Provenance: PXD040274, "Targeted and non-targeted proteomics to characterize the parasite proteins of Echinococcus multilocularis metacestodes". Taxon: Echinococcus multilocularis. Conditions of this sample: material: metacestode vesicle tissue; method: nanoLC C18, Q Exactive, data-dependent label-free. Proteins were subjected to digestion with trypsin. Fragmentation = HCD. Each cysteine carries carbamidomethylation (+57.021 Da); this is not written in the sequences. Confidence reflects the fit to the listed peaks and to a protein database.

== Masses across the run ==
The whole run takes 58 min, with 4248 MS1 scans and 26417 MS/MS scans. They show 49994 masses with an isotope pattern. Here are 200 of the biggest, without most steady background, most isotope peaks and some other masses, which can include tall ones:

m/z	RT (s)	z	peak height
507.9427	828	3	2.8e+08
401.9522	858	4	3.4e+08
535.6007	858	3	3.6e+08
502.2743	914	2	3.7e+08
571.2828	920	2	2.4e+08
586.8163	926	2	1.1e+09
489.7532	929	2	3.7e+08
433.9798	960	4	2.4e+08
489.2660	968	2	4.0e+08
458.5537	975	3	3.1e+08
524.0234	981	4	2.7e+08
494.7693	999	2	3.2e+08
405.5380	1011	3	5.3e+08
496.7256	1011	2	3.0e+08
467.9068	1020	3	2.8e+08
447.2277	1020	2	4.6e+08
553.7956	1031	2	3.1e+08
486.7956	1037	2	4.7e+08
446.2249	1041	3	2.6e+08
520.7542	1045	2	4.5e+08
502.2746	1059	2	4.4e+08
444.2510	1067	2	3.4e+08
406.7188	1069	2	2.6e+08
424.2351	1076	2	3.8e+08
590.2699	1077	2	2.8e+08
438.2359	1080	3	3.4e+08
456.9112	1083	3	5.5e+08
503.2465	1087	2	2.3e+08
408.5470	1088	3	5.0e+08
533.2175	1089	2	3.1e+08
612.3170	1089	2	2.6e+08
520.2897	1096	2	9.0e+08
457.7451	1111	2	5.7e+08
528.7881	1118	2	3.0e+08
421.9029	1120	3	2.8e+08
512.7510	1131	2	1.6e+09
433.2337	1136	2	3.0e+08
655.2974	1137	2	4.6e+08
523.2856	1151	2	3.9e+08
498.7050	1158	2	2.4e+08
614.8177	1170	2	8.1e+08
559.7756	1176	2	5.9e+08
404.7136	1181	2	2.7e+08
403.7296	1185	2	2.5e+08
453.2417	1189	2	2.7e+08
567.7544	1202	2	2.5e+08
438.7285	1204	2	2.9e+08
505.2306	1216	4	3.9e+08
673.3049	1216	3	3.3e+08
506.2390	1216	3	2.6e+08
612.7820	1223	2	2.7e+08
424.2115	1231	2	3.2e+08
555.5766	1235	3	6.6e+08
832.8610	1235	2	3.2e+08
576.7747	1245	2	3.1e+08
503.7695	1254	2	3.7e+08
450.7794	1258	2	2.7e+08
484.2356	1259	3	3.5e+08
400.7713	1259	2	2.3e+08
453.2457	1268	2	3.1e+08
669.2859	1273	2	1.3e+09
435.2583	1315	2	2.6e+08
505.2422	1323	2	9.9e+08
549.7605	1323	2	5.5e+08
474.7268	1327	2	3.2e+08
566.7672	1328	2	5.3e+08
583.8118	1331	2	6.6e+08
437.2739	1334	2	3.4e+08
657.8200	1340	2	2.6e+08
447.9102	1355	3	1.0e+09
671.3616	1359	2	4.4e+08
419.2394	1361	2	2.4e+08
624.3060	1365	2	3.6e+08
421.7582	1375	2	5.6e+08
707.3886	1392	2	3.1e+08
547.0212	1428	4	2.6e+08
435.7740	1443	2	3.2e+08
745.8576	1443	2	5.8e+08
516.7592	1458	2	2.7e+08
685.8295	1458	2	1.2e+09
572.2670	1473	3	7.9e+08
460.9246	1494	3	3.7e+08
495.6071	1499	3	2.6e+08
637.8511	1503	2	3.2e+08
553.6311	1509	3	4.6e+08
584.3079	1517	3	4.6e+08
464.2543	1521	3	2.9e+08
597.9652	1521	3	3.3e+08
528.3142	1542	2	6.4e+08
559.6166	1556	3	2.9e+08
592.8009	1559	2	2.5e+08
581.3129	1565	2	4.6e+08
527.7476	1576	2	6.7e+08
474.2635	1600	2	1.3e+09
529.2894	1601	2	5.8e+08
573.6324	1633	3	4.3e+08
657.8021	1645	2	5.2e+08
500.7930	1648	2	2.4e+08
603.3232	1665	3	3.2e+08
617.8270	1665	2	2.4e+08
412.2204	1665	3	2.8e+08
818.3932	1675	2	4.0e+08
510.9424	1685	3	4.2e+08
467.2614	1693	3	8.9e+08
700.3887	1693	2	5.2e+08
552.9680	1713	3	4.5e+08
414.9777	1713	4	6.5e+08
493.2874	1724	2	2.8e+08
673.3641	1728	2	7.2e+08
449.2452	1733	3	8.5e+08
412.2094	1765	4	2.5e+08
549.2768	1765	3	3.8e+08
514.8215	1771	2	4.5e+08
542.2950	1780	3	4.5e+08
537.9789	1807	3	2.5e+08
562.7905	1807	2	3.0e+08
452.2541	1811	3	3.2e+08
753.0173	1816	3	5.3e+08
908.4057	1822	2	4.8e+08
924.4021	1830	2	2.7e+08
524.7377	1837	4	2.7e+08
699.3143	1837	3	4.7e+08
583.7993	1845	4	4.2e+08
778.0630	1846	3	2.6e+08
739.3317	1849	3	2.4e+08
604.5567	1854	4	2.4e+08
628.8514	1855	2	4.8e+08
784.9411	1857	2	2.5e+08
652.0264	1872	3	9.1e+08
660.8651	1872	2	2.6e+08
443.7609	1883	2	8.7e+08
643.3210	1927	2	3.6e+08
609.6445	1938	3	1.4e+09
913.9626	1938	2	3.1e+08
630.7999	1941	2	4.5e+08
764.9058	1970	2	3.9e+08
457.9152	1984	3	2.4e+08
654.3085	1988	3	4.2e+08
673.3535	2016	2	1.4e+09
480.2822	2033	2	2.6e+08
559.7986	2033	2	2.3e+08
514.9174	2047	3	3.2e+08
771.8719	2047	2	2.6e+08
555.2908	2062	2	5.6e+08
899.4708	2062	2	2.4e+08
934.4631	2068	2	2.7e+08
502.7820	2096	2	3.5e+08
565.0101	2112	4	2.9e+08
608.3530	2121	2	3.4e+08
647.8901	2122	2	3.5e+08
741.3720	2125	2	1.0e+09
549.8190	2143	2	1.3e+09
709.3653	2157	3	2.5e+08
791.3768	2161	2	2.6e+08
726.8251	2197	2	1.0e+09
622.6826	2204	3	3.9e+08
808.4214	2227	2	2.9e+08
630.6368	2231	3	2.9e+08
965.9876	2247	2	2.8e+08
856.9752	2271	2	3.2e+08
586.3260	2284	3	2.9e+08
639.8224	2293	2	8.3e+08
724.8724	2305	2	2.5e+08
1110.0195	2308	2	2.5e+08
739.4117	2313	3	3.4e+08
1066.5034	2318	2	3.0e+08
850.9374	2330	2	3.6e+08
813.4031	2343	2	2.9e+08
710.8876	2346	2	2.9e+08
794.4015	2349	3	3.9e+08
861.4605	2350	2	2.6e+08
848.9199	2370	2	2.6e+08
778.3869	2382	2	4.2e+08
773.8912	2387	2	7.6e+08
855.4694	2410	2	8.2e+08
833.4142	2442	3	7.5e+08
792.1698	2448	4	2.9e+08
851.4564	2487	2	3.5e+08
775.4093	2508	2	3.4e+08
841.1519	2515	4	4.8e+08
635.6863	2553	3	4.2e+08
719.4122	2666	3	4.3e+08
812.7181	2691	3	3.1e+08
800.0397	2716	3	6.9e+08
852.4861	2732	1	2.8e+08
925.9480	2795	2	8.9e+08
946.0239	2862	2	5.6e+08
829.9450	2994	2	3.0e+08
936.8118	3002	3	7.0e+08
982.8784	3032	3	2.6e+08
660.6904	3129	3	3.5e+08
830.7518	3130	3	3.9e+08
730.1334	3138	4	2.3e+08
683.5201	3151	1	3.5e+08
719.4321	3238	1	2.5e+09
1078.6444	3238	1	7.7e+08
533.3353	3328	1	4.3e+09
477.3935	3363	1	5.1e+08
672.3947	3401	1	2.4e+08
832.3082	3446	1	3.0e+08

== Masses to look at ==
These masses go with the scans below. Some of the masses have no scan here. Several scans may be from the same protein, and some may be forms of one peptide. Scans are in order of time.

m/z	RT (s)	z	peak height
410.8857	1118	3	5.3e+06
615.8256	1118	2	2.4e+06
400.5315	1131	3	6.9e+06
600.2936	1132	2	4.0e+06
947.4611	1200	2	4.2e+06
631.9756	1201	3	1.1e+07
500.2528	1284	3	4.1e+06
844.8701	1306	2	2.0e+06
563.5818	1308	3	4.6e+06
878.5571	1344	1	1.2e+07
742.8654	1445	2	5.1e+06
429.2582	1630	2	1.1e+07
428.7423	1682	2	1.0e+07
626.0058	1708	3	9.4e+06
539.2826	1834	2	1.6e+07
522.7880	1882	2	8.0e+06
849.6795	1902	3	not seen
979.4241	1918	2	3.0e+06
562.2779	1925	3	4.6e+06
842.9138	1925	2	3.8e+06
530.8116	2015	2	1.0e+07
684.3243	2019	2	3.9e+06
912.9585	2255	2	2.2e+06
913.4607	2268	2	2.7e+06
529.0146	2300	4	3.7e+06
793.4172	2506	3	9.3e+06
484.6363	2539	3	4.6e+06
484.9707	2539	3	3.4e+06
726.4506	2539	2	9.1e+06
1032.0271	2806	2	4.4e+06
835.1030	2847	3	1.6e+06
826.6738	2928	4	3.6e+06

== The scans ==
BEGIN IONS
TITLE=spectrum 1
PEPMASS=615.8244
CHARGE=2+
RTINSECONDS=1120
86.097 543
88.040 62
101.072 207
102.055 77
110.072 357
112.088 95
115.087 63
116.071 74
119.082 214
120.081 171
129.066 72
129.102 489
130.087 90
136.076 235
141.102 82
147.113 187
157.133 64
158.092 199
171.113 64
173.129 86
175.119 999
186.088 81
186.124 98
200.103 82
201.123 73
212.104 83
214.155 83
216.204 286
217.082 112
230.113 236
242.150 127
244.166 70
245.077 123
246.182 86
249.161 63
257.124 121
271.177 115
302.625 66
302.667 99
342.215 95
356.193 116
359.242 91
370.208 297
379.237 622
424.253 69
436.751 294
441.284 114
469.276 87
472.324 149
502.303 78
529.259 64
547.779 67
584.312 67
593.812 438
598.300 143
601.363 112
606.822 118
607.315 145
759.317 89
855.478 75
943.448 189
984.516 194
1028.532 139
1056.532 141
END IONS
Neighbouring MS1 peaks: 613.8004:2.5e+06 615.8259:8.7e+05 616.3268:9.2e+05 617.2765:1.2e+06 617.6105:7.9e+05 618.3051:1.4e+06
Peptide: TQEDRELALR (confidence 0.99)
Source protein: RNA helicase (EmuJ_000098400, A0A087VY52)
Identified fragments:
86.10 → immonium L/I
88.04 → immonium D
101.07 → immonium Q
102.06 → immonium E
112.09 → immonium R-17
158.09 → y1-17
175.12 → y1
212.10 → b2-18
217.08 → ED-28 internal
230.11 → b2
245.08 → ED internal
271.18 → y2-17
342.22 → y3-17
359.24 → y3
379.24 → y6(2+)
436.75 → y7(2+)
472.32 → y4
601.36 → y5
606.82 → precursor-18(2+)
607.32 → precursor-17(2+)
943.45 → b8
984.52 → y8-17
1028.53 → a9
1056.53 → b9

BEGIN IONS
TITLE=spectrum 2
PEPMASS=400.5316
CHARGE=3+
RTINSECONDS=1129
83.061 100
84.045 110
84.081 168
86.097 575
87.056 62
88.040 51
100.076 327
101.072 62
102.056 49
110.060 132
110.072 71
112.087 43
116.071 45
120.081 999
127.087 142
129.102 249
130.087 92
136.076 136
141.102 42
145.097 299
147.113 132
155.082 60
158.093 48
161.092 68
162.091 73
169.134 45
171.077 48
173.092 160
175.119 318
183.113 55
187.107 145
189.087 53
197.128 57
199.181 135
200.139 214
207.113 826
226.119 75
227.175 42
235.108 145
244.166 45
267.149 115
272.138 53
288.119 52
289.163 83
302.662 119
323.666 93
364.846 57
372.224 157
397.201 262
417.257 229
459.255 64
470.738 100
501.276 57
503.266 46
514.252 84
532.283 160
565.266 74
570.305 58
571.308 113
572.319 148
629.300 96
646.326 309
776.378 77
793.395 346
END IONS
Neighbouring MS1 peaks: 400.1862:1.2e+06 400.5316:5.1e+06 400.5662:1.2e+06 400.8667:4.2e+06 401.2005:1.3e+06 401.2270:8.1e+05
Peptide: ATSFFNDKNR (confidence 0.99)
Source protein: RNA helicase (EmuJ_000098400, A0A087VY52)
Identified fragments:
84.08 → immonium K-17
87.06 → immonium N
88.04 → immonium D
112.09 → immonium R-17
120.08 → immonium F
145.10 → a2
155.08 → b2-18
158.09 → y1-17
173.09 → b2
175.12 → y1
272.14 → y2-17
289.16 → y2
323.67 → y5(2+)
397.20 → y6(2+)
417.26 → y3
470.74 → y7(2+)
514.25 → y8(2+)
532.28 → y4
629.30 → y5-17
646.33 → y5
793.40 → y6

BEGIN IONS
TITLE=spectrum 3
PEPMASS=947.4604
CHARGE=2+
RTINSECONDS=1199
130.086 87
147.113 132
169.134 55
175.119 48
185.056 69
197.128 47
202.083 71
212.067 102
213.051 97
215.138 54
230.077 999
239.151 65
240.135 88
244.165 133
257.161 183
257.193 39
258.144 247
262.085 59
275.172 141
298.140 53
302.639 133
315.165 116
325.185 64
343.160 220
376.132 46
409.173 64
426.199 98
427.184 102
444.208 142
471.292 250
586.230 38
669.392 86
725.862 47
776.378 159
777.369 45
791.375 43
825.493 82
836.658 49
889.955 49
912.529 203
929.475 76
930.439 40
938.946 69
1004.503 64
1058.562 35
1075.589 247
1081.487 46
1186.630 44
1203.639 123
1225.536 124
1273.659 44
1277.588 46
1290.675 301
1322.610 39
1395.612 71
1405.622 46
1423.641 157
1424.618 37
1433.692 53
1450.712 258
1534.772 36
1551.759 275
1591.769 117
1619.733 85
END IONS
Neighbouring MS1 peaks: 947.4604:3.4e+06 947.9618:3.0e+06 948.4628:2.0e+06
Peptide: DNITCSQYSRPTPVQK (confidence 0.99)
Source protein: RNA helicase (EmuJ_000098400, A0A087VY52)
Identified fragments:
130.09 → y1-17
147.11 → y1
169.13 → PV-28 internal
197.13 → PV internal
202.08 → a2
212.07 → b2-18
213.05 → b2-17
215.14 → IT internal
230.08 → b2
257.16 → y2-18
258.14 → y2-17
262.09 → TC internal
275.17 → y2
315.17 → a3
325.19 → PVQ internal
343.16 → b3
426.20 → b4-18
427.18 → b4-17
444.21 → b4
471.29 → y4
586.23 → b5-18
669.39 → y6
725.86 → y12(2+)
776.38 → y13(2+)
825.49 → y7
889.96 → y15(2+)
912.53 → y8
938.95 → precursor-17(2+)
1058.56 → y9-17
1075.59 → y9
1186.63 → y10-17
1203.64 → y10
1225.54 → b10
1273.66 → y11-17
1290.68 → y11
1405.62 → b12-18
1423.64 → b12
1433.69 → y12-17
1450.71 → y12
1551.76 → y13
1619.73 → b14

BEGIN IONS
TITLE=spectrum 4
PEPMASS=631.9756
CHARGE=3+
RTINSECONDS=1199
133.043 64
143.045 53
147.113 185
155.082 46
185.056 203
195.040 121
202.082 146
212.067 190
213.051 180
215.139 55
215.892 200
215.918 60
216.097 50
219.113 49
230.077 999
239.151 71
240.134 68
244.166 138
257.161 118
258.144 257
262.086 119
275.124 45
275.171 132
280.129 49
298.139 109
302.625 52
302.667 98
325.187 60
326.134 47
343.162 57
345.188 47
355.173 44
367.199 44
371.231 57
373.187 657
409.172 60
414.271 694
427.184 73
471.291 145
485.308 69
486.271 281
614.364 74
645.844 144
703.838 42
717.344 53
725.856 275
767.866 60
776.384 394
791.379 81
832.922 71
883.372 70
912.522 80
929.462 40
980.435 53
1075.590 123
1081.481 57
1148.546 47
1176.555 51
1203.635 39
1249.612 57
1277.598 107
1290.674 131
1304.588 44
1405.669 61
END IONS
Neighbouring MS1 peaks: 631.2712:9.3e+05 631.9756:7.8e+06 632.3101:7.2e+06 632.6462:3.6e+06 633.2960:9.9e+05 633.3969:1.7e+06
The same neutral mass as scan 3, in a different charge state and at about the same time. Shared peaks include scan 3's y1, y2, y4, y8, y9, y11, y12(2+) and y13(2+).
Peptide: DNITCSQYSRPTPVQK (confidence 0.99)
Source protein: RNA helicase (EmuJ_000098400, A0A087VY52)
Identified fragments:
133.04 → immonium C(cam)
147.11 → y1
202.08 → a2
212.07 → b2-18
213.05 → b2-17
215.14 → IT internal
216.10 → SQ internal
230.08 → b2
257.16 → y2-18
258.14 → y2-17
262.09 → TC internal
275.17 → y2
325.19 → PVQ internal
326.13 → b3-17
343.16 → b3
427.18 → b4-17
471.29 → y4
645.84 → y11(2+)
717.34 → y12-17(2+)
725.86 → y12(2+)
767.87 → y13-17(2+)
776.38 → y13(2+)
832.92 → y14(2+)
912.52 → y8
1075.59 → y9
1290.67 → y11

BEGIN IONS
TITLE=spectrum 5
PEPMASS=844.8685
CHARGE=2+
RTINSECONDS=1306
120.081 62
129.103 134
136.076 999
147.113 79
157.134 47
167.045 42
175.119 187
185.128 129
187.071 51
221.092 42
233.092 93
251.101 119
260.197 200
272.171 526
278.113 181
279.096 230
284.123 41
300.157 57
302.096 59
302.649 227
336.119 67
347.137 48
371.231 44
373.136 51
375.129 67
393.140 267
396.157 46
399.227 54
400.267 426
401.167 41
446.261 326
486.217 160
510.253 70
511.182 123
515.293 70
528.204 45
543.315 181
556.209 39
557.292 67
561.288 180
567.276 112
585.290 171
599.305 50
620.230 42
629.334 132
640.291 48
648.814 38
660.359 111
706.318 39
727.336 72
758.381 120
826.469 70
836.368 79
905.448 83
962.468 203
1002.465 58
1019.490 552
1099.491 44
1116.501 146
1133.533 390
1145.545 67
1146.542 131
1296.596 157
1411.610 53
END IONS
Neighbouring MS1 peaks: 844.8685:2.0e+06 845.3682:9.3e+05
Peptide: GGYDYNGGFENDKPR (confidence 0.99)
Source protein: RNA helicase (EmuJ_000098400, A0A087VY52)
Identified fragments:
120.08 → immonium F
136.08 → immonium Y
175.12 → y1
221.09 → GY internal
251.10 → YD-28 internal
272.17 → y2
278.11 → b3
279.10 → YD internal
336.12 → GYD internal
375.13 → b4-18
393.14 → b4
400.27 → y3
510.25 → y9(2+)
515.29 → y4
556.21 → b5
567.28 → y10(2+)
629.33 → y5
640.29 → y11-17(2+)
706.32 → y12(2+)
758.38 → y6
905.45 → y7
962.47 → y8
1002.47 → y9-17
1019.49 → y9
1116.50 → y10-17
1133.53 → y10
1296.60 → y11
1411.61 → y12

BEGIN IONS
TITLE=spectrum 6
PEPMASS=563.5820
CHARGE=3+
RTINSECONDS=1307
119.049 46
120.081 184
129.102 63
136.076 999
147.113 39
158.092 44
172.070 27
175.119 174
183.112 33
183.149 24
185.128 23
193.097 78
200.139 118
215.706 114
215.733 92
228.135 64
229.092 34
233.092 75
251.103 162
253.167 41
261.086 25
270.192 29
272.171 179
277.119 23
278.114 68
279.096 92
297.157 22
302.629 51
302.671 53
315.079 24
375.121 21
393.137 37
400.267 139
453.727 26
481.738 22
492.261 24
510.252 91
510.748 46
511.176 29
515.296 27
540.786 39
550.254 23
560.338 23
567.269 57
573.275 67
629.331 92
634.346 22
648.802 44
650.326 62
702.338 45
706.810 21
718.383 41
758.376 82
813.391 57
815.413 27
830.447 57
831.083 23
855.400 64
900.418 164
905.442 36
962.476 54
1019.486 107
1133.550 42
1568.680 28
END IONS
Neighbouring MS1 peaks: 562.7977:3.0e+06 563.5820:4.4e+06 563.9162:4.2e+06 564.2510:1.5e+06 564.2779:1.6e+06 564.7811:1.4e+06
Same neutral mass as scan 5, in a different charge state and at about the same time. Shared peaks include scan 5's y5, y6, y7, y8, y9, y9(2+), y10 and y10(2+).
Peptide: GGYDYNGGFENDKPR (confidence 0.99)
Source protein: RNA helicase (EmuJ_000098400, A0A087VY52)
Identified fragments:
120.08 → immonium F
136.08 → immonium Y
158.09 → y1-17
172.07 → NG internal
175.12 → y1
229.09 → NGG internal
251.10 → YD-28 internal
272.17 → y2
277.12 → FE internal
278.11 → b3
279.10 → YD internal
393.14 → b4
400.27 → y3
481.74 → y8(2+)
510.25 → y9(2+)
515.30 → y4
567.27 → y10(2+)
629.33 → y5
648.80 → y11(2+)
758.38 → y6
905.44 → y7
962.48 → y8
1019.49 → y9
1133.55 → y10

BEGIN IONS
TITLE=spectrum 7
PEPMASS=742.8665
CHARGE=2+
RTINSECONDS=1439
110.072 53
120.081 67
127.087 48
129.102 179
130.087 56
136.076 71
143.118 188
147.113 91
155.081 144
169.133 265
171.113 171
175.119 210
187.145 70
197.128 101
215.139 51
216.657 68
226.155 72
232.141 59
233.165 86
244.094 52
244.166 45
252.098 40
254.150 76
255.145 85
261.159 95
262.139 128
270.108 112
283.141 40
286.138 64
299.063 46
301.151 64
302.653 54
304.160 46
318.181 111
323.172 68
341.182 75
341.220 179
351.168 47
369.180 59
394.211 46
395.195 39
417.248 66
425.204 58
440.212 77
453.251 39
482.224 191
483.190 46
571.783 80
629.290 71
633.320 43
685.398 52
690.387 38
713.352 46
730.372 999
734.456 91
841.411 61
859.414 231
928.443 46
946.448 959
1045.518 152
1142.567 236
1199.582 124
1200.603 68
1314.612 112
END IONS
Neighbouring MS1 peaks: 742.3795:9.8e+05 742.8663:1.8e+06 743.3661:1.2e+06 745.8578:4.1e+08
Peptide: VADGPVSEPSELER (confidence 0.99)
Source protein: RNA helicase (EmuJ_000098400, A0A087VY52)
Identified fragments:
127.09 → GP-28 internal
143.12 → a2
155.08 → GP internal
169.13 → PV-28 internal
171.11 → b2
175.12 → y1
197.13 → PV internal
244.09 → ADG internal
254.15 → GPV internal
270.11 → DGP internal
286.14 → b3
304.16 → y2
341.18 → GPVS internal
417.25 → y3
440.21 → b5
571.78 → y10(2+)
633.32 → y5
713.35 → y6-17
730.37 → y6
841.41 → y7-18
859.41 → y7
928.44 → y8-18
946.45 → y8
1045.52 → y9
1142.57 → y10
1199.58 → y11
1314.61 → y12

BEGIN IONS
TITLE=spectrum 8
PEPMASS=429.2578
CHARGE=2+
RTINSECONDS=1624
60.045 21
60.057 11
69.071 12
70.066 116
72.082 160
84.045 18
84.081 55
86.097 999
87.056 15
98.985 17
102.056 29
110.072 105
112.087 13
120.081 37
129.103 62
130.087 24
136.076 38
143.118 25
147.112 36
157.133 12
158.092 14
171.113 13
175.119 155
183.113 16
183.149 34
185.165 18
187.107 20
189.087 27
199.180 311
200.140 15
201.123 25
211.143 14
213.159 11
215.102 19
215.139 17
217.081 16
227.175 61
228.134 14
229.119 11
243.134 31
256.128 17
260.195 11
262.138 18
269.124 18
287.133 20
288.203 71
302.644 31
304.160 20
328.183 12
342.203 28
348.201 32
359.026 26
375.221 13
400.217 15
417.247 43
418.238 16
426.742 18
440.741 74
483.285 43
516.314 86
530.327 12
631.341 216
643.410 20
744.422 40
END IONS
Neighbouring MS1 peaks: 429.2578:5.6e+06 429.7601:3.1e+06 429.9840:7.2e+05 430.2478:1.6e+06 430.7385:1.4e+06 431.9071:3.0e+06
Peptide: LLDVIER (confidence 0.99)
Source protein: RNA helicase (EmuJ_000098400, A0A087VY52)
Identified fragments:
72.08 → immonium V
84.05 → immonium E-18
86.10 → immonium L/I
102.06 → immonium E
112.09 → immonium R-17
158.09 → y1-17
175.12 → y1
185.17 → VI-28 internal
187.11 → DV-28 internal
199.18 → a2
201.12 → LD-28 internal
213.16 → VI internal
215.10 → DV internal
215.14 → IE-28 internal
227.18 → b2
229.12 → LD internal
243.13 → IE internal
287.13 → y2-17
304.16 → y2
342.20 → b3
400.22 → y3-17
417.25 → y3
516.31 → y4
631.34 → y5
744.42 → y6

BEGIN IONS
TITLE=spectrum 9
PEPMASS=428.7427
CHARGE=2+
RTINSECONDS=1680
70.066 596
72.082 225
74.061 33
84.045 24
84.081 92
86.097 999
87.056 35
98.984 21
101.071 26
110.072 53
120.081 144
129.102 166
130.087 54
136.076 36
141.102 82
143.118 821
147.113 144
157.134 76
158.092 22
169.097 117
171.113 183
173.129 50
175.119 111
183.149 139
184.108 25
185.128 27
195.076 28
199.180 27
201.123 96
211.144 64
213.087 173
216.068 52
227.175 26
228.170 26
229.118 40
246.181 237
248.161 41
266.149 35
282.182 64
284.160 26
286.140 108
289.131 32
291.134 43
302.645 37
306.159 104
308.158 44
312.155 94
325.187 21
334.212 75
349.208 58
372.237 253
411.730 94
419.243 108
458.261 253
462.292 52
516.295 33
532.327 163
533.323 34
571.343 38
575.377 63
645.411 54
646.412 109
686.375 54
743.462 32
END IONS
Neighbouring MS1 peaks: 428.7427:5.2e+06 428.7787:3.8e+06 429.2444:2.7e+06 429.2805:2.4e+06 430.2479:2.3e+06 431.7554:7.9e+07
Peptide: GLDIPDVK (confidence 0.99)
Source protein: RNA helicase (EmuJ_000098400, A0A087VY52)
Identified fragments:
70.07 → immonium P
72.08 → immonium V
84.08 → immonium K-17
86.10 → immonium L/I
129.10 → y1-18
130.09 → y1-17
143.12 → a2
147.11 → y1
171.11 → b2
201.12 → LD-28 internal
213.09 → PD internal
228.17 → y2-18
229.12 → LD internal
246.18 → y2
286.14 → b3
312.16 → PDV internal
458.26 → y4
571.34 → y5
686.38 → y6
Further peaks fit a co-eluting peptide: LPAILTTK (2+, m/z 428.78): b2 211.14, y2 248.16, b3 282.18, y3 349.21, y4 462.29, y5 575.38, y6 646.41, y7 743.46

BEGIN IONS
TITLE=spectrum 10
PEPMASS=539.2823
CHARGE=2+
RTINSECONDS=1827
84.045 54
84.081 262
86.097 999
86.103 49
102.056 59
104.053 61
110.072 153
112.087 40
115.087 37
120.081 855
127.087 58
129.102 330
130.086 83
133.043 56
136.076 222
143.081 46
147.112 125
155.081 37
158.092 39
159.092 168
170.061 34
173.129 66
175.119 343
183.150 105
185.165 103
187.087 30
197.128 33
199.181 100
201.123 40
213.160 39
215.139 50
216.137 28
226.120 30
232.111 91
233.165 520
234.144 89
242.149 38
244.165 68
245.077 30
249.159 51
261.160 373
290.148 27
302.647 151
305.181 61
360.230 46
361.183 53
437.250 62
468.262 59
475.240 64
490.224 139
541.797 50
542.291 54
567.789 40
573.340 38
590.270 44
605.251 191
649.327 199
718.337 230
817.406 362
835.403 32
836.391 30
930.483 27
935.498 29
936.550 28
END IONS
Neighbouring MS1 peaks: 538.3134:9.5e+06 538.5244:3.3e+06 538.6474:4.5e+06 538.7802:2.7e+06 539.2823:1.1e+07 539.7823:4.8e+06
Peptide: FLVLDEADR (confidence 0.95)
Source protein: RNA helicase (EmuJ_000098400, A0A087VY52)
Identified fragments:
84.05 → immonium E-18
86.10 → immonium L/I
102.06 → immonium E
112.09 → immonium R-17
120.08 → immonium F
158.09 → y1-17
175.12 → y1
185.17 → LV-28 internal
213.16 → LV internal
233.17 → a2
245.08 → DE internal
261.16 → b2
290.15 → y2
360.23 → b3
361.18 → y3
490.22 → y4
605.25 → y5
718.34 → y6
817.41 → y7
930.48 → y8

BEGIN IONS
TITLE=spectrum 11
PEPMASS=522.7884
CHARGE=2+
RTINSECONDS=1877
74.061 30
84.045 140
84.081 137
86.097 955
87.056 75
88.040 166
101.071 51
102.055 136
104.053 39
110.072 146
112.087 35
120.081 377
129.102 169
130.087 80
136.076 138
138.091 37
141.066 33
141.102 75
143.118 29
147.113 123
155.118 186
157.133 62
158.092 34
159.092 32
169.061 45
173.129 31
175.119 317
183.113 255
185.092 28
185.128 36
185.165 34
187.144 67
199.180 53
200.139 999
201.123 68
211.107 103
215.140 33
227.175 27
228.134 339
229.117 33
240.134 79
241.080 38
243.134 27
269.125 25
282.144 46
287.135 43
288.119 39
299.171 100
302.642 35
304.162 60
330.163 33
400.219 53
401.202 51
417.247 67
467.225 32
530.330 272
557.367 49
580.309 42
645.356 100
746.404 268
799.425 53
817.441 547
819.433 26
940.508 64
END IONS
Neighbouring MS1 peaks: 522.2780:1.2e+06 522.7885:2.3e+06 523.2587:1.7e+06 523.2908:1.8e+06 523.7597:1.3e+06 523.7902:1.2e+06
Peptide: NLATDLIER (confidence 0.99)
Source protein: RNA helicase (EmuJ_000098400, A0A087VY52)
Identified fragments:
74.06 → immonium T
84.05 → immonium E-18
86.10 → immonium L/I
87.06 → a1
88.04 → immonium D
102.06 → immonium E
112.09 → immonium R-17
157.13 → LA-28 internal
158.09 → y1-17
175.12 → y1
185.13 → LA internal
199.18 → LI-28 internal
200.14 → a2
201.12 → DL-28 internal
211.11 → b2-17
215.14 → IE-28 internal
227.18 → LI internal
228.13 → b2
229.12 → DL internal
243.13 → IE internal
282.14 → b3-17
287.14 → y2-17
288.12 → ATD internal
299.17 → b3
304.16 → y2
400.22 → b4
401.20 → LATD internal
417.25 → y3
530.33 → y4
645.36 → y5
746.40 → y6
799.43 → y7-18
817.44 → y7

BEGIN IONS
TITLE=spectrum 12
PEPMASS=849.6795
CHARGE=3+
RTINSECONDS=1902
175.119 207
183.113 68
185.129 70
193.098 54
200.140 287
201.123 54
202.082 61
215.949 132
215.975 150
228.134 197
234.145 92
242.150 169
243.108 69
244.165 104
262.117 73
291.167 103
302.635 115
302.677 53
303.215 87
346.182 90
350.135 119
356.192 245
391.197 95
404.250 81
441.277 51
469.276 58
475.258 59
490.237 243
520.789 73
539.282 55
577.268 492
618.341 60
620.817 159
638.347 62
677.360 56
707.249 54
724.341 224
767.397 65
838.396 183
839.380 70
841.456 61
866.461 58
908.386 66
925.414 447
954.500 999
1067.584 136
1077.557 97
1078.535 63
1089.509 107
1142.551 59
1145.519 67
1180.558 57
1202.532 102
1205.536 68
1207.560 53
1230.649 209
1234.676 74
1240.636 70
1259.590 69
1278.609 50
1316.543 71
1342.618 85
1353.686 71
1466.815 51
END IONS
Peptide: YGNSGGGMMNFNGGGGYSNFSGSGGGR via the M+1 peak (confidence 0.85); else anything else (confidence 0.15)
Source protein: RNA helicase (EmuJ_000098400, A0A087VY52)
Identified fragments:
175.12 → y1
193.10 → a2
202.08 → SGG internal
346.18 → y4
490.24 → y6
577.27 → y7
707.25 → b8-17
724.34 → y8
838.40 → y9
908.39 → y10-17
925.41 → y10
1145.52 → y12
1202.53 → y13
1316.54 → y15

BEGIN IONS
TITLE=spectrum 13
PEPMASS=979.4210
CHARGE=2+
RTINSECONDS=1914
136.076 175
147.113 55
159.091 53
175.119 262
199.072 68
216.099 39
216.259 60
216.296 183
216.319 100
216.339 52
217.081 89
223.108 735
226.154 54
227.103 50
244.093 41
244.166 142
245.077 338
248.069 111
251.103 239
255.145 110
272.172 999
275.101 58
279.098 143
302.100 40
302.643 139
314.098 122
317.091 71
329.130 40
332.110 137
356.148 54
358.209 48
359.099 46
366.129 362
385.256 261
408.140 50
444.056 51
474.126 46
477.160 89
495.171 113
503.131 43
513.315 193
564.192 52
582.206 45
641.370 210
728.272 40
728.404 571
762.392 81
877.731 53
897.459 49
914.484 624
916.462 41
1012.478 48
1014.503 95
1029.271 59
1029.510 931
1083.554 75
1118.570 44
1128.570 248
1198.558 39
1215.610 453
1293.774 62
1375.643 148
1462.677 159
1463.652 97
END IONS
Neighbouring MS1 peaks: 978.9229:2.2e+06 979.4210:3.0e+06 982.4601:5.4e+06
Peptide: SYDESCSVDWSQQLPR via the M+1 peak (confidence 0.99)
Source protein: RNA helicase (EmuJ_000098400, A0A087VY52)
Identified fragments:
136.08 → immonium Y
159.09 → immonium W
175.12 → y1
199.07 → ES-18 internal
216.10 → SQ internal
217.08 → ES internal
223.11 → a2
245.08 → DE internal
248.07 → SC internal
251.10 → b2
255.15 → y2-17
272.17 → y2
279.10 → YD internal
314.10 → DES-18 internal
332.11 → DES internal
366.13 → b3
385.26 → y3
408.14 → YDE internal
477.16 → b4-18
495.17 → b4
513.32 → y4
564.19 → b5-18
582.21 → b5
641.37 → y5
728.40 → y6
897.46 → y7-17
914.48 → y7
1012.48 → y8-17
1029.51 → y8
1128.57 → y9
1215.61 → y10
1375.64 → y11
1462.68 → y12

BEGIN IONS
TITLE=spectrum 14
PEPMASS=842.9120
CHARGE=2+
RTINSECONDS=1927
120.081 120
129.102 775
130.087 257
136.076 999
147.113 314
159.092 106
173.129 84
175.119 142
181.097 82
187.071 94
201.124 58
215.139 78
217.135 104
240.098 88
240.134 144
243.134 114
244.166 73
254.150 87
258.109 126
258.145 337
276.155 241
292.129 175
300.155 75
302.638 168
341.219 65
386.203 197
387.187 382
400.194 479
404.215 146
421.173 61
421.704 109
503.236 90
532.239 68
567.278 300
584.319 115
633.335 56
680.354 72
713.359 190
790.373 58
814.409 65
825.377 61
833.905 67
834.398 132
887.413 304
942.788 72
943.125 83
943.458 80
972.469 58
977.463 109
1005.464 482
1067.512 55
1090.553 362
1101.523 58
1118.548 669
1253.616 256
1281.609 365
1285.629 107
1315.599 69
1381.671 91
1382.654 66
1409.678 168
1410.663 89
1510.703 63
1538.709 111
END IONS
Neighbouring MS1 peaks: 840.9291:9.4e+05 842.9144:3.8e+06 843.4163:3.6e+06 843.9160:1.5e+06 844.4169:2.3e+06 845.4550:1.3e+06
Peptide: RGADALEEYLYQEK (confidence 0.99)
Source protein: RNA helicase (EmuJ_000098400, A0A087VY52)
Identified fragments:
129.10 → y1-18
130.09 → y1-17
136.08 → immonium Y
147.11 → y1
187.07 → AD internal
215.14 → LE-28 internal
240.10 → QE-18 internal
243.13 → LE internal
258.11 → QE internal
258.15 → y2-18
276.16 → y2
292.13 → YQ internal
300.16 → DAL internal
386.20 → y3-18
387.19 → y3-17
400.19 → b4
404.22 → y3
421.17 → YQE internal
421.70 → b8(2+)
503.24 → b9(2+)
567.28 → y4
584.32 → b6
713.36 → b7
825.38 → b8-17
833.91 → precursor-18(2+)
834.40 → precursor-17(2+)
972.47 → y7
1005.46 → b9
1090.55 → a10
1118.55 → b10
1253.62 → a11
1281.61 → b11
1285.63 → y10
1381.67 → a12
1382.65 → y11-18
1409.68 → b12
1510.70 → y13-18
1538.71 → b13

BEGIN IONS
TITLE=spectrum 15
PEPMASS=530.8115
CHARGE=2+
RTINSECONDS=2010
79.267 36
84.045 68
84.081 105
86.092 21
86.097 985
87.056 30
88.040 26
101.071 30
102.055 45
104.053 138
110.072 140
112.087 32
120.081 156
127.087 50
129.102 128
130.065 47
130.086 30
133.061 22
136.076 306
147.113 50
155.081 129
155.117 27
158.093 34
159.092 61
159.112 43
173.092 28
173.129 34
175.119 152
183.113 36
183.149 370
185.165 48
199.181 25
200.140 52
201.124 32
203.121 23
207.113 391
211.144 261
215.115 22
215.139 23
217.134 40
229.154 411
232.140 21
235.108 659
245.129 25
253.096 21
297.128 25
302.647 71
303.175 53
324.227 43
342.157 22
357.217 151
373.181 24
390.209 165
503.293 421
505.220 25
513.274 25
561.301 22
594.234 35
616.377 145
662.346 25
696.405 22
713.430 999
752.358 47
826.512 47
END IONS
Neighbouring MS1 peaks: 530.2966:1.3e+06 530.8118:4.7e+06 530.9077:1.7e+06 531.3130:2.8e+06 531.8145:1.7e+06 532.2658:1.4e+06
Peptide: YAIPIISAGR (confidence 0.99)
Source protein: RNA helicase (EmuJ_000098400, A0A087VY52)
Identified fragments:
86.10 → immonium L/I
112.09 → immonium R-17
136.08 → immonium Y
158.09 → y1-17
173.13 → IS-28 internal
175.12 → y1
183.11 → IS-18 internal
183.15 → IP-28 internal
201.12 → IS internal
207.11 → a2
211.14 → IP internal
215.12 → y2-17
232.14 → y2
235.11 → b2
303.18 → y3
324.23 → IPI internal
357.22 → y7(2+)
373.18 → y4-17
390.21 → y4
503.29 → y5
616.38 → y6
696.41 → y7-17
713.43 → y7
826.51 → y8

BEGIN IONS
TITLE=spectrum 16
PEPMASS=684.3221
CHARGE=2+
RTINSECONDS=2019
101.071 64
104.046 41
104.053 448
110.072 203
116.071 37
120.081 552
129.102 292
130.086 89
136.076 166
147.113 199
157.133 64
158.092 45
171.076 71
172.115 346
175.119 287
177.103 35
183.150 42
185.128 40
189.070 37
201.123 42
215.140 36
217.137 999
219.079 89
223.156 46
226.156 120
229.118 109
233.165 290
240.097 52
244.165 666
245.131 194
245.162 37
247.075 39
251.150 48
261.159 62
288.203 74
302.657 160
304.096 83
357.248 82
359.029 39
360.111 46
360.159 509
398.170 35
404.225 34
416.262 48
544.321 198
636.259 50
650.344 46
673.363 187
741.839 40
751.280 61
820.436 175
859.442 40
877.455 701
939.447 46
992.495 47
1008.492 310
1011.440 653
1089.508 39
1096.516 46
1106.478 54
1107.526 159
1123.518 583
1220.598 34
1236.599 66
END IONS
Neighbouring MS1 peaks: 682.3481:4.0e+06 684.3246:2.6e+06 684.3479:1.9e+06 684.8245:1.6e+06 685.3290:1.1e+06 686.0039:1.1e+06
Peptide: MLDMGFEQQIR (confidence 0.90)
Source protein: RNA helicase (EmuJ_000098400, A0A087VY52)
Identified fragments:
101.07 → immonium Q
104.05 → immonium M
120.08 → immonium F
158.09 → y1-17
175.12 → y1
189.07 → MG internal
201.12 → LD-28 internal
217.14 → a2
219.08 → DM-28 internal
229.12 → LD internal
245.13 → b2
247.08 → DM internal
288.20 → y2
304.10 → DMG internal
360.16 → b3
416.26 → y3
544.32 → y4
673.36 → y5
820.44 → y6
859.44 → y7-18
877.46 → y7
1008.49 → y8
1123.52 → y9
1236.60 → y10

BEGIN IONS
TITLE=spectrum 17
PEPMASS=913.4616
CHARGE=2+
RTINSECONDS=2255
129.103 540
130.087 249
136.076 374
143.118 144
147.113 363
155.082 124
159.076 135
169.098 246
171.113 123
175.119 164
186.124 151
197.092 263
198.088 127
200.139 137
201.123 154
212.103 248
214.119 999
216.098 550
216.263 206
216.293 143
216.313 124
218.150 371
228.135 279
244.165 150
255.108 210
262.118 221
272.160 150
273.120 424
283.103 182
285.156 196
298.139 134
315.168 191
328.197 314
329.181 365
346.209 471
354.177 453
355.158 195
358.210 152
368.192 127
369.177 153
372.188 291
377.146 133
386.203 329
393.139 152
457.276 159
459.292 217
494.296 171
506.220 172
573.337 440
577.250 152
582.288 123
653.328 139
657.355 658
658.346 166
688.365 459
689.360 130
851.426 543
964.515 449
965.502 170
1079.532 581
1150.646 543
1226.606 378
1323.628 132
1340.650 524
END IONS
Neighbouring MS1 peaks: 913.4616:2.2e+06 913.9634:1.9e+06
Peptide: VNTGINFDLYDNIQAK via the M+1 peak (confidence 0.99)
Source protein: RNA helicase (EmuJ_000098400, A0A087VY52)
Identified fragments:
129.10 → y1-18
130.09 → y1-17
136.08 → immonium Y
143.12 → GI-28 internal
147.11 → y1
159.08 → TG internal
171.11 → GI internal
186.12 → a2
197.09 → b2-17
198.09 → NT-18 internal
200.14 → y2-18
201.12 → y2-17
214.12 → b2
216.10 → NT internal
218.15 → y2
228.14 → IN internal
255.11 → NTG-18 internal
262.12 → NF internal
272.16 → TGI internal
273.12 → NTG internal
285.16 → GIN internal
298.14 → b3-17
315.17 → b3
328.20 → y3-18
329.18 → y3-17
346.21 → y3
354.18 → b4-18
355.16 → b4-17
372.19 → b4
377.15 → NFD internal
386.20 → NTGI internal
393.14 → YDN internal
459.29 → y4
573.34 → y5
582.29 → b6-17
688.37 → y6
851.43 → y7
964.52 → y8
1079.53 → y9
1226.61 → y10
1323.63 → y11-17
1340.65 → y11

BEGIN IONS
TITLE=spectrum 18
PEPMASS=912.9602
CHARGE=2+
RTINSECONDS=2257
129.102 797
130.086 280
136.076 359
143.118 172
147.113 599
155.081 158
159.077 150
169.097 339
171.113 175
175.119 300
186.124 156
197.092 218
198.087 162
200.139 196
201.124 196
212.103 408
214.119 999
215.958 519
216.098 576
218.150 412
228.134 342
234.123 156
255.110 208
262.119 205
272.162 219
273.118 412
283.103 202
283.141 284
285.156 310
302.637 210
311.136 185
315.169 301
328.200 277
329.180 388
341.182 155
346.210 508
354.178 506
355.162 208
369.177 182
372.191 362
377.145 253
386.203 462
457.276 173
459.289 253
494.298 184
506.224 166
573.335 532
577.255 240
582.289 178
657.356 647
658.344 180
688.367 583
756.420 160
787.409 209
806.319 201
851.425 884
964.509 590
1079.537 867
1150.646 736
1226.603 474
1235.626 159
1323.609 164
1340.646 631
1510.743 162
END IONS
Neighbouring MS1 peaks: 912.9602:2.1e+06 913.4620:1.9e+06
Peptide: VNTGINFDLYDNIQAK (confidence 0.99)
Source protein: RNA helicase (EmuJ_000098400, A0A087VY52)
Identified fragments:
129.10 → y1-18
130.09 → y1-17
136.08 → immonium Y
143.12 → GI-28 internal
147.11 → y1
159.08 → TG internal
171.11 → GI internal
186.12 → a2
197.09 → b2-17
198.09 → NT-18 internal
200.14 → y2-18
201.12 → y2-17
214.12 → b2
216.10 → NT internal
218.15 → y2
228.13 → IN internal
234.12 → NF-28 internal
255.11 → NTG-18 internal
262.12 → NF internal
272.16 → TGI internal
273.12 → NTG internal
285.16 → GIN internal
315.17 → b3
328.20 → y3-18
329.18 → y3-17
346.21 → y3
354.18 → b4-18
355.16 → b4-17
372.19 → b4
377.15 → NFD internal
386.20 → NTGI internal
459.29 → y4
506.22 → LYDN internal
573.34 → y5
582.29 → b6-17
688.37 → y6
851.43 → y7
964.51 → y8
1079.54 → y9
1226.60 → y10
1323.61 → y11-17
1340.65 → y11
1510.74 → y13

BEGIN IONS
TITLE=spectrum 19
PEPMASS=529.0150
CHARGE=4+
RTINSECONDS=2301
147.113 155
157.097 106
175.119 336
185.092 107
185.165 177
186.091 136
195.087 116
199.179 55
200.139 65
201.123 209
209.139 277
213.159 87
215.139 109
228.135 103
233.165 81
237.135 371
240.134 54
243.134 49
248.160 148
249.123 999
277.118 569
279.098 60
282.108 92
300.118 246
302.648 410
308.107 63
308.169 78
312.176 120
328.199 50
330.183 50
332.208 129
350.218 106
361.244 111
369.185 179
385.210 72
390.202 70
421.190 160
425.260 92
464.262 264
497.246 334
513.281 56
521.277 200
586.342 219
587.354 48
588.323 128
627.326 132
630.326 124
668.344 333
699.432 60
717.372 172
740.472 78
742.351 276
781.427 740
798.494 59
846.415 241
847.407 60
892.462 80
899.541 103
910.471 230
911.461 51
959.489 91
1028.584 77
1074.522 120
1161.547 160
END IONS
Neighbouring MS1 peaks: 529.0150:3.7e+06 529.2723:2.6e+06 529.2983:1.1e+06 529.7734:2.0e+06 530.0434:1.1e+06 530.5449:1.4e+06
Peptide: HVINYDLPSDIEEYIHR (confidence 0.99)
Source protein: RNA helicase (EmuJ_000098400, A0A087VY52)
Identified fragments:
175.12 → y1
209.14 → a2
237.14 → b2
282.11 → PSD-18 internal
300.12 → PSD internal
312.18 → y2
332.21 → b3-18
350.22 → b3
425.26 → y3
464.26 → b4
588.32 → y4
627.33 → b5
717.37 → y5
742.35 → b6
846.42 → y6
959.49 → y7
1074.52 → y8
1161.55 → y9
Further peaks fit a co-eluting peptide: FELFCLTK (2+, m/z 529.27): y1 147.11, y2 248.16, b2 277.12, y3 361.24, b3 390.20, y4 521.28, y5 668.34, y6 781.43, y7 910.47

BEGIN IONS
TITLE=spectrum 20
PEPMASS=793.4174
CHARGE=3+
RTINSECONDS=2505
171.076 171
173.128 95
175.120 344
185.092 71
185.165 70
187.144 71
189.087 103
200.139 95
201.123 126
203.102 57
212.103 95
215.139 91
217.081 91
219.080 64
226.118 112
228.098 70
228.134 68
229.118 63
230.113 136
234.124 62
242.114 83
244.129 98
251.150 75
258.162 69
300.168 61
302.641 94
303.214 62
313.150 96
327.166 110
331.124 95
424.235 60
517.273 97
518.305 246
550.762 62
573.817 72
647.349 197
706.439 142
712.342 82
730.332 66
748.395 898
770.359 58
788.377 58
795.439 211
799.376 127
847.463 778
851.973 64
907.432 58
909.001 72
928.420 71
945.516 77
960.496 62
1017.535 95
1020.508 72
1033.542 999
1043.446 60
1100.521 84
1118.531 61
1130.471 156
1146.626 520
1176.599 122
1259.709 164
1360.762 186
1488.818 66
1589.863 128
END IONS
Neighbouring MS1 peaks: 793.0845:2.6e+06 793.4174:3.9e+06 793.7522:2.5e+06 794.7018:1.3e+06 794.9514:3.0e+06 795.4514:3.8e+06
Peptide: VGSTSENITQTLLWVTESQKR via the M+1 peak (confidence 0.99)
Source protein: RNA helicase (EmuJ_000098400, A0A087VY52)
Identified fragments:
171.08 → ST-18 internal
173.13 → VT-28 internal
175.12 → y1
187.14 → IT-28 internal
189.09 → ST internal
200.14 → NI-28 internal
201.12 → VT internal
212.10 → TQ-18 internal
215.14 → IT internal
217.08 → SE internal
226.12 → b3-18
228.13 → NI internal
230.11 → TQ internal
244.13 → b3
300.17 → LW internal
303.21 → y2
327.17 → b4-18
331.12 → SEN internal
424.24 → y7(2+)
517.27 → y8(2+)
518.31 → y4
573.82 → y9(2+)
647.35 → y5
748.40 → y6
788.38 → b8
795.44 → y13(2+)
847.46 → y7
851.97 → y14(2+)
909.00 → y15(2+)
1033.54 → y8
1100.52 → b11-18
1118.53 → b11
1146.63 → y9
1259.71 → y10
1360.76 → y11
1488.82 → y12
1589.86 → y13

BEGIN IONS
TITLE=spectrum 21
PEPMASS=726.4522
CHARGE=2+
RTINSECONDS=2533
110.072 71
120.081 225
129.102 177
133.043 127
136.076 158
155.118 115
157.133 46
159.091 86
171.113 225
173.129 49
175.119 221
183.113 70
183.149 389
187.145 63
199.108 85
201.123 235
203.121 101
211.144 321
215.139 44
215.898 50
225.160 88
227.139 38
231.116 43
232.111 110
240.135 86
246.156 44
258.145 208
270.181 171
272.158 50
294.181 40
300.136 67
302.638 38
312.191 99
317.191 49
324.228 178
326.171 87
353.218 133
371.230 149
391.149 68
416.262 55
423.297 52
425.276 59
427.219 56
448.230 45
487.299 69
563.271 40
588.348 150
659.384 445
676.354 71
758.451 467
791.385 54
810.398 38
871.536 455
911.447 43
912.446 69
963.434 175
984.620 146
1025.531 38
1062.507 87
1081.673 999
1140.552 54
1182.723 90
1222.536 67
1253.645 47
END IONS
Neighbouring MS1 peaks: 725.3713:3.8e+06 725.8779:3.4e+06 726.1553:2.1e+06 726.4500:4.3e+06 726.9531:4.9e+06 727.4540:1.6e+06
Peptide: LGVTPILVATAVAAR (confidence 0.99)
Source protein: RNA helicase (EmuJ_000098400, A0A087VY52)
Identified fragments:
171.11 → b2
173.13 → VT-28 internal
175.12 → y1
183.11 → VT-18 internal
183.15 → PI-28 internal
199.11 → TP internal
201.12 → VT internal
211.14 → PI internal
240.14 → GVT-18 internal
246.16 → y2
258.15 → GVT internal
270.18 → b3
272.16 → VAT internal
294.18 → TPI-18 internal
312.19 → TPI internal
317.19 → y3
324.23 → PIL internal
353.22 → b4-18
371.23 → b4
416.26 → y4
423.30 → PILV internal
425.28 → TPIL internal
487.30 → y5
588.35 → y6
659.38 → y7
758.45 → y8
871.54 → y9
984.62 → y10
1081.67 → y11
1182.72 → y12

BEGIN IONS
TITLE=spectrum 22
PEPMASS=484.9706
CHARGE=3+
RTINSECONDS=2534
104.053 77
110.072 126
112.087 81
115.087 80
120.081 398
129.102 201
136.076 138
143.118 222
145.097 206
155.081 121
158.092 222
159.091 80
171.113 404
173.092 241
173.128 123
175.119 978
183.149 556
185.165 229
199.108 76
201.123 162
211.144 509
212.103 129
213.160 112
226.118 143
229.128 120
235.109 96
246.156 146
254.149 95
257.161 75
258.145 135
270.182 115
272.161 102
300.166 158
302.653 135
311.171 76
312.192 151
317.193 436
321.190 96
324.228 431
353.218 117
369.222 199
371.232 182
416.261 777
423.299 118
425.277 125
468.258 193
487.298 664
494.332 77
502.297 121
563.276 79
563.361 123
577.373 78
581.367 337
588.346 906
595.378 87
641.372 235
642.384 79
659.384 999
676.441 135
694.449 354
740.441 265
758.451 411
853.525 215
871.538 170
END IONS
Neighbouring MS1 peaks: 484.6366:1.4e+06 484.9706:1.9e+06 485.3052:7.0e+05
Peptide: LGVTPILVATAVAAR via the M+1 peak (confidence 0.99)
Source protein: RNA helicase (EmuJ_000098400, A0A087VY52)
Identified fragments:
112.09 → immonium R-17
143.12 → a2
145.10 → AT-28 internal
155.08 → AT-18 internal
158.09 → y1-17
171.11 → b2
173.09 → AT internal
173.13 → VT-28 internal
175.12 → y1
183.15 → PI-28 internal
185.17 → LV-28 internal
199.11 → TP internal
201.12 → VT internal
211.14 → PI internal
213.16 → LV internal
229.13 → y2-17
246.16 → y2
254.15 → VAT-18 internal
258.15 → GVT internal
270.18 → b3
272.16 → VAT internal
300.17 → y3-17
312.19 → TPI internal
317.19 → y3
321.19 → y7-18(2+)
324.23 → PIL internal
353.22 → b4-18
371.23 → b4
416.26 → y4
423.30 → PILV internal
425.28 → TPIL internal
487.30 → y5
494.33 → PILVA internal
563.36 → b6-18
581.37 → b6
588.35 → y6
595.38 → PILVAT internal
641.37 → y7-18
659.38 → y7
676.44 → b7-18
694.45 → b7
740.44 → y8-18
758.45 → y8
853.53 → y9-18
871.54 → y9

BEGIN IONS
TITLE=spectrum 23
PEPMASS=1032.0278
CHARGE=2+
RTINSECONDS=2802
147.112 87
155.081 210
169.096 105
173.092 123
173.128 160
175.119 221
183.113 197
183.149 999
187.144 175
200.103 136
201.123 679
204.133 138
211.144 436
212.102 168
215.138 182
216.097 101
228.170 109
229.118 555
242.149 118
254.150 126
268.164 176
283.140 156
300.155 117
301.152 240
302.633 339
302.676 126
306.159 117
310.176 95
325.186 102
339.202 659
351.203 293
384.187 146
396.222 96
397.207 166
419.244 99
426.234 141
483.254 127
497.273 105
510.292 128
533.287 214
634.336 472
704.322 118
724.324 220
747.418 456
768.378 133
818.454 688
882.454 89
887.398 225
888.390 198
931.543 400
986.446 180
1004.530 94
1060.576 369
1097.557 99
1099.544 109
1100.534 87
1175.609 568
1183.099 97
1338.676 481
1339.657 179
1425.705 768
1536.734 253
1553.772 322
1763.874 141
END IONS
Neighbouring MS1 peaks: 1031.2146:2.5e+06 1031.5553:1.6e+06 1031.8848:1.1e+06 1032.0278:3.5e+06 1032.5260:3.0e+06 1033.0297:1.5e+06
Peptide: DLAPIQSYDELALTNIMR (confidence 0.99)
Source protein: RNA helicase (EmuJ_000098400, A0A087VY52)
Identified fragments:
169.10 → AP internal
175.12 → y1
183.15 → PI-28 internal
187.14 → LT-28 internal
201.12 → a2
211.14 → PI internal
215.14 → LT internal
216.10 → QS internal
229.12 → b2
242.15 → IQ internal
300.16 → b3
306.16 → y2
339.20 → PIQ internal
397.21 → b4
419.24 → y3
426.23 → PIQS internal
510.29 → b5
533.29 → y4
634.34 → y5
704.32 → PIQSYD internal
747.42 → y6
768.38 → y13-18(2+)
818.45 → y7
882.45 → y15(2+)
931.54 → y8
986.45 → b9-17
1060.58 → y9
1175.61 → y10
1338.68 → y11
1425.71 → y12
1536.73 → y13-17
1553.77 → y13

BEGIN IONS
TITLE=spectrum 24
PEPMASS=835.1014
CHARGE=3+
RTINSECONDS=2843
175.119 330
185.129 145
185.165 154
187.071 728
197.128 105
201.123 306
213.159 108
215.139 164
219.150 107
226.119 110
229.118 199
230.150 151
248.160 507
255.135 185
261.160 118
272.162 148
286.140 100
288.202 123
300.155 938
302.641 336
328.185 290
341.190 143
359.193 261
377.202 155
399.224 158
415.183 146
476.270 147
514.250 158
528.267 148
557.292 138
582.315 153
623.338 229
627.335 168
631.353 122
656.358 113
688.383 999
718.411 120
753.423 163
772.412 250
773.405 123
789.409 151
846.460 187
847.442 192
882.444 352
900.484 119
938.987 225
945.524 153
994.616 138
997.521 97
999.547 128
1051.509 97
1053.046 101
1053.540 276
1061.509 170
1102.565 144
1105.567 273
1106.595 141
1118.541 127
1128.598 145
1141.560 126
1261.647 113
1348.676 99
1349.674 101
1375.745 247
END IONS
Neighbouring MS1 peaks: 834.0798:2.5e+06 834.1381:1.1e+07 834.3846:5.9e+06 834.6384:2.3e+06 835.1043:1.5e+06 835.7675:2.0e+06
Peptide: DALVDLLADSDPGDRTLIFVETK (confidence 0.99)
Source protein: RNA helicase (EmuJ_000098400, A0A087VY52)
Identified fragments:
185.13 → AL internal
185.17 → LV-28 internal
187.07 → b2
197.13 → TL-18 internal
201.12 → DL-28 internal
213.16 → LV internal
215.14 → TL internal
229.12 → DL internal
230.15 → y2-18
248.16 → y2
261.16 → IF internal
272.16 → a3
300.16 → b3
328.19 → LVD internal
359.19 → y3-18
377.20 → y3
399.22 → b4
476.27 → y4
514.25 → b5
623.34 → y5
627.34 → b6
688.38 → y12(2+)
718.41 → y6-18
789.41 → y14(2+)
882.44 → y16(2+)
938.99 → y17(2+)
1053.05 → y19(2+)
1102.57 → y20(2+)
1375.75 → y12

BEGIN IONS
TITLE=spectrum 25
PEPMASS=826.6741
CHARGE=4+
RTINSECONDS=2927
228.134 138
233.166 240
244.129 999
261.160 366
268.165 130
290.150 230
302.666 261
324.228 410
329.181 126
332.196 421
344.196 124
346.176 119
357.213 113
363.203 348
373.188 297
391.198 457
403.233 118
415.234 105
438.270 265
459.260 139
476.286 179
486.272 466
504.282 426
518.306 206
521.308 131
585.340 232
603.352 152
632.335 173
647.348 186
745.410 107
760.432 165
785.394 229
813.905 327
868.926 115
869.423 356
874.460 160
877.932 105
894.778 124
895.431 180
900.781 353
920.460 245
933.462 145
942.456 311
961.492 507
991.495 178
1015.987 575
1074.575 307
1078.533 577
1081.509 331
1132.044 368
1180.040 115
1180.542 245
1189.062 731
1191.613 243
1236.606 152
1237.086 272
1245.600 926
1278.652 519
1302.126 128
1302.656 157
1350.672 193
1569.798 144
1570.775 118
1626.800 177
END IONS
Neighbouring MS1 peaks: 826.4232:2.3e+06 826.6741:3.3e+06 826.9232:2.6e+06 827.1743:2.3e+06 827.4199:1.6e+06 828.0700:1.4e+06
Peptide: TAAFLVPILNTMFEQGPGHSISACLETNKR via the M+1 peak (confidence 0.99)
Source protein: RNA helicase (EmuJ_000098400, A0A087VY52)
Identified fragments:
228.13 → LN internal
233.17 → FL-28 internal
244.13 → b3
261.16 → FL internal
290.15 → AAF internal
324.23 → PIL internal
329.18 → LNT internal
332.20 → AFL internal
363.20 → a4
373.19 → b4-18
391.20 → b4
403.23 → AAFL internal
438.27 → PILN internal
476.29 → a5
486.27 → b5-18
504.28 → b5
518.31 → y4
585.34 → b6-18
603.35 → b6
647.35 → y5
760.43 → y6
785.39 → y14(2+)
813.91 → y15(2+)
868.93 → y16-18(2+)
869.42 → y16-17(2+)
877.93 → y16(2+)
900.78 → y24(3+)
920.46 → y7
933.46 → y17-18(2+)
942.46 → y17(2+)
991.50 → y8
1015.99 → y18(2+)
1078.53 → y9
1081.51 → y19(2+)
1132.04 → y20(2+)
1180.04 → y21-18(2+)
1180.54 → y21-17(2+)
1189.06 → y21(2+)
1191.61 → y10
1236.61 → y22-18(2+)
1237.09 → y22-17(2+)
1245.60 → y22(2+)
1278.65 → y11
1302.13 → y23(2+)
1350.67 → y24(2+)
1569.80 → y14
1626.80 → y15

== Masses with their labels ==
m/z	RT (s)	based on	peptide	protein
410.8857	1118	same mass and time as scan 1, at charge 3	TQEDRELALR	RNA helicase (A0A087VY52)
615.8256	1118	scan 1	TQEDRELALR	RNA helicase (A0A087VY52)
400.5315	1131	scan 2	ATSFFNDKNR	RNA helicase (A0A087VY52)
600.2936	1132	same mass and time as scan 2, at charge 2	ATSFFNDKNR	RNA helicase (A0A087VY52)
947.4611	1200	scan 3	DNITCSQYSRPTPVQK	RNA helicase (A0A087VY52)
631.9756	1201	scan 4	DNITCSQYSRPTPVQK	RNA helicase (A0A087VY52)
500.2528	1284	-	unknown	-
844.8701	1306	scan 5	GGYDYNGGFENDKPR	RNA helicase (A0A087VY52)
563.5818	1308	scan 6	GGYDYNGGFENDKPR	RNA helicase (A0A087VY52)
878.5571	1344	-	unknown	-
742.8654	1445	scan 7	VADGPVSEPSELER	RNA helicase (A0A087VY52)
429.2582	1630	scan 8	LLDVIER	RNA helicase (A0A087VY52)
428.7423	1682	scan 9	GLDIPDVK	RNA helicase (A0A087VY52)
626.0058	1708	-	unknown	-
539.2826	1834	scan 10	FLVLDEADR	RNA helicase (A0A087VY52)
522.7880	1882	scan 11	NLATDLIER	RNA helicase (A0A087VY52)
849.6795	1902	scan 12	YGNSGGGMMNFNGGGGYSNFSGSGGGR via the M+1 peak	RNA helicase (A0A087VY52)
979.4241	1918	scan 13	SYDESCSVDWSQQLPR via the M+1 peak	RNA helicase (A0A087VY52)
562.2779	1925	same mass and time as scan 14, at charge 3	RGADALEEYLYQEK	RNA helicase (A0A087VY52)
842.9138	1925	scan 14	RGADALEEYLYQEK	RNA helicase (A0A087VY52)
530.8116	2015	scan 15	YAIPIISAGR	RNA helicase (A0A087VY52)
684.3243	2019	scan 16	MLDMGFEQQIR	RNA helicase (A0A087VY52)
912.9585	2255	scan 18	VNTGINFDLYDNIQAK	RNA helicase (A0A087VY52)
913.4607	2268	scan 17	VNTGINFDLYDNIQAK via the M+1 peak	RNA helicase (A0A087VY52)
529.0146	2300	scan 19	HVINYDLPSDIEEYIHR	RNA helicase (A0A087VY52)
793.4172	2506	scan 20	VGSTSENITQTLLWVTESQKR via the M+1 peak	RNA helicase (A0A087VY52)
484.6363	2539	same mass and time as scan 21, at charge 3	LGVTPILVATAVAAR	RNA helicase (A0A087VY52)
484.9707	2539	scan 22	LGVTPILVATAVAAR via the M+1 peak	RNA helicase (A0A087VY52)
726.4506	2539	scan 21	LGVTPILVATAVAAR	RNA helicase (A0A087VY52)
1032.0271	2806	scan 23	DLAPIQSYDELALTNIMR	RNA helicase (A0A087VY52)
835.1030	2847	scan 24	DALVDLLADSDPGDRTLIFVETK	RNA helicase (A0A087VY52)
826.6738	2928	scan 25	TAAFLVPILNTMFEQGPGHSISACLETNKR via the M+1 peak	RNA helicase (A0A087VY52)

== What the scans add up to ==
- Scans 1, 2, 3, 4, 5, 6, 7, 8, 9, 10, 11, 12, 13, 14, 15, 16, 17, 18, 19, 20, 21, 22, 23, 24 and 25: 21 peptides of RNA helicase (EmuJ_000098400, A0A087VY52). These scans cover residues 21-34, 43-57, 123-138, 150-165, 173-216, 229-258, 322-328, 338-357, 403-460, 471-480, 484-523, 536-554 and 614-640 of its 652 residues.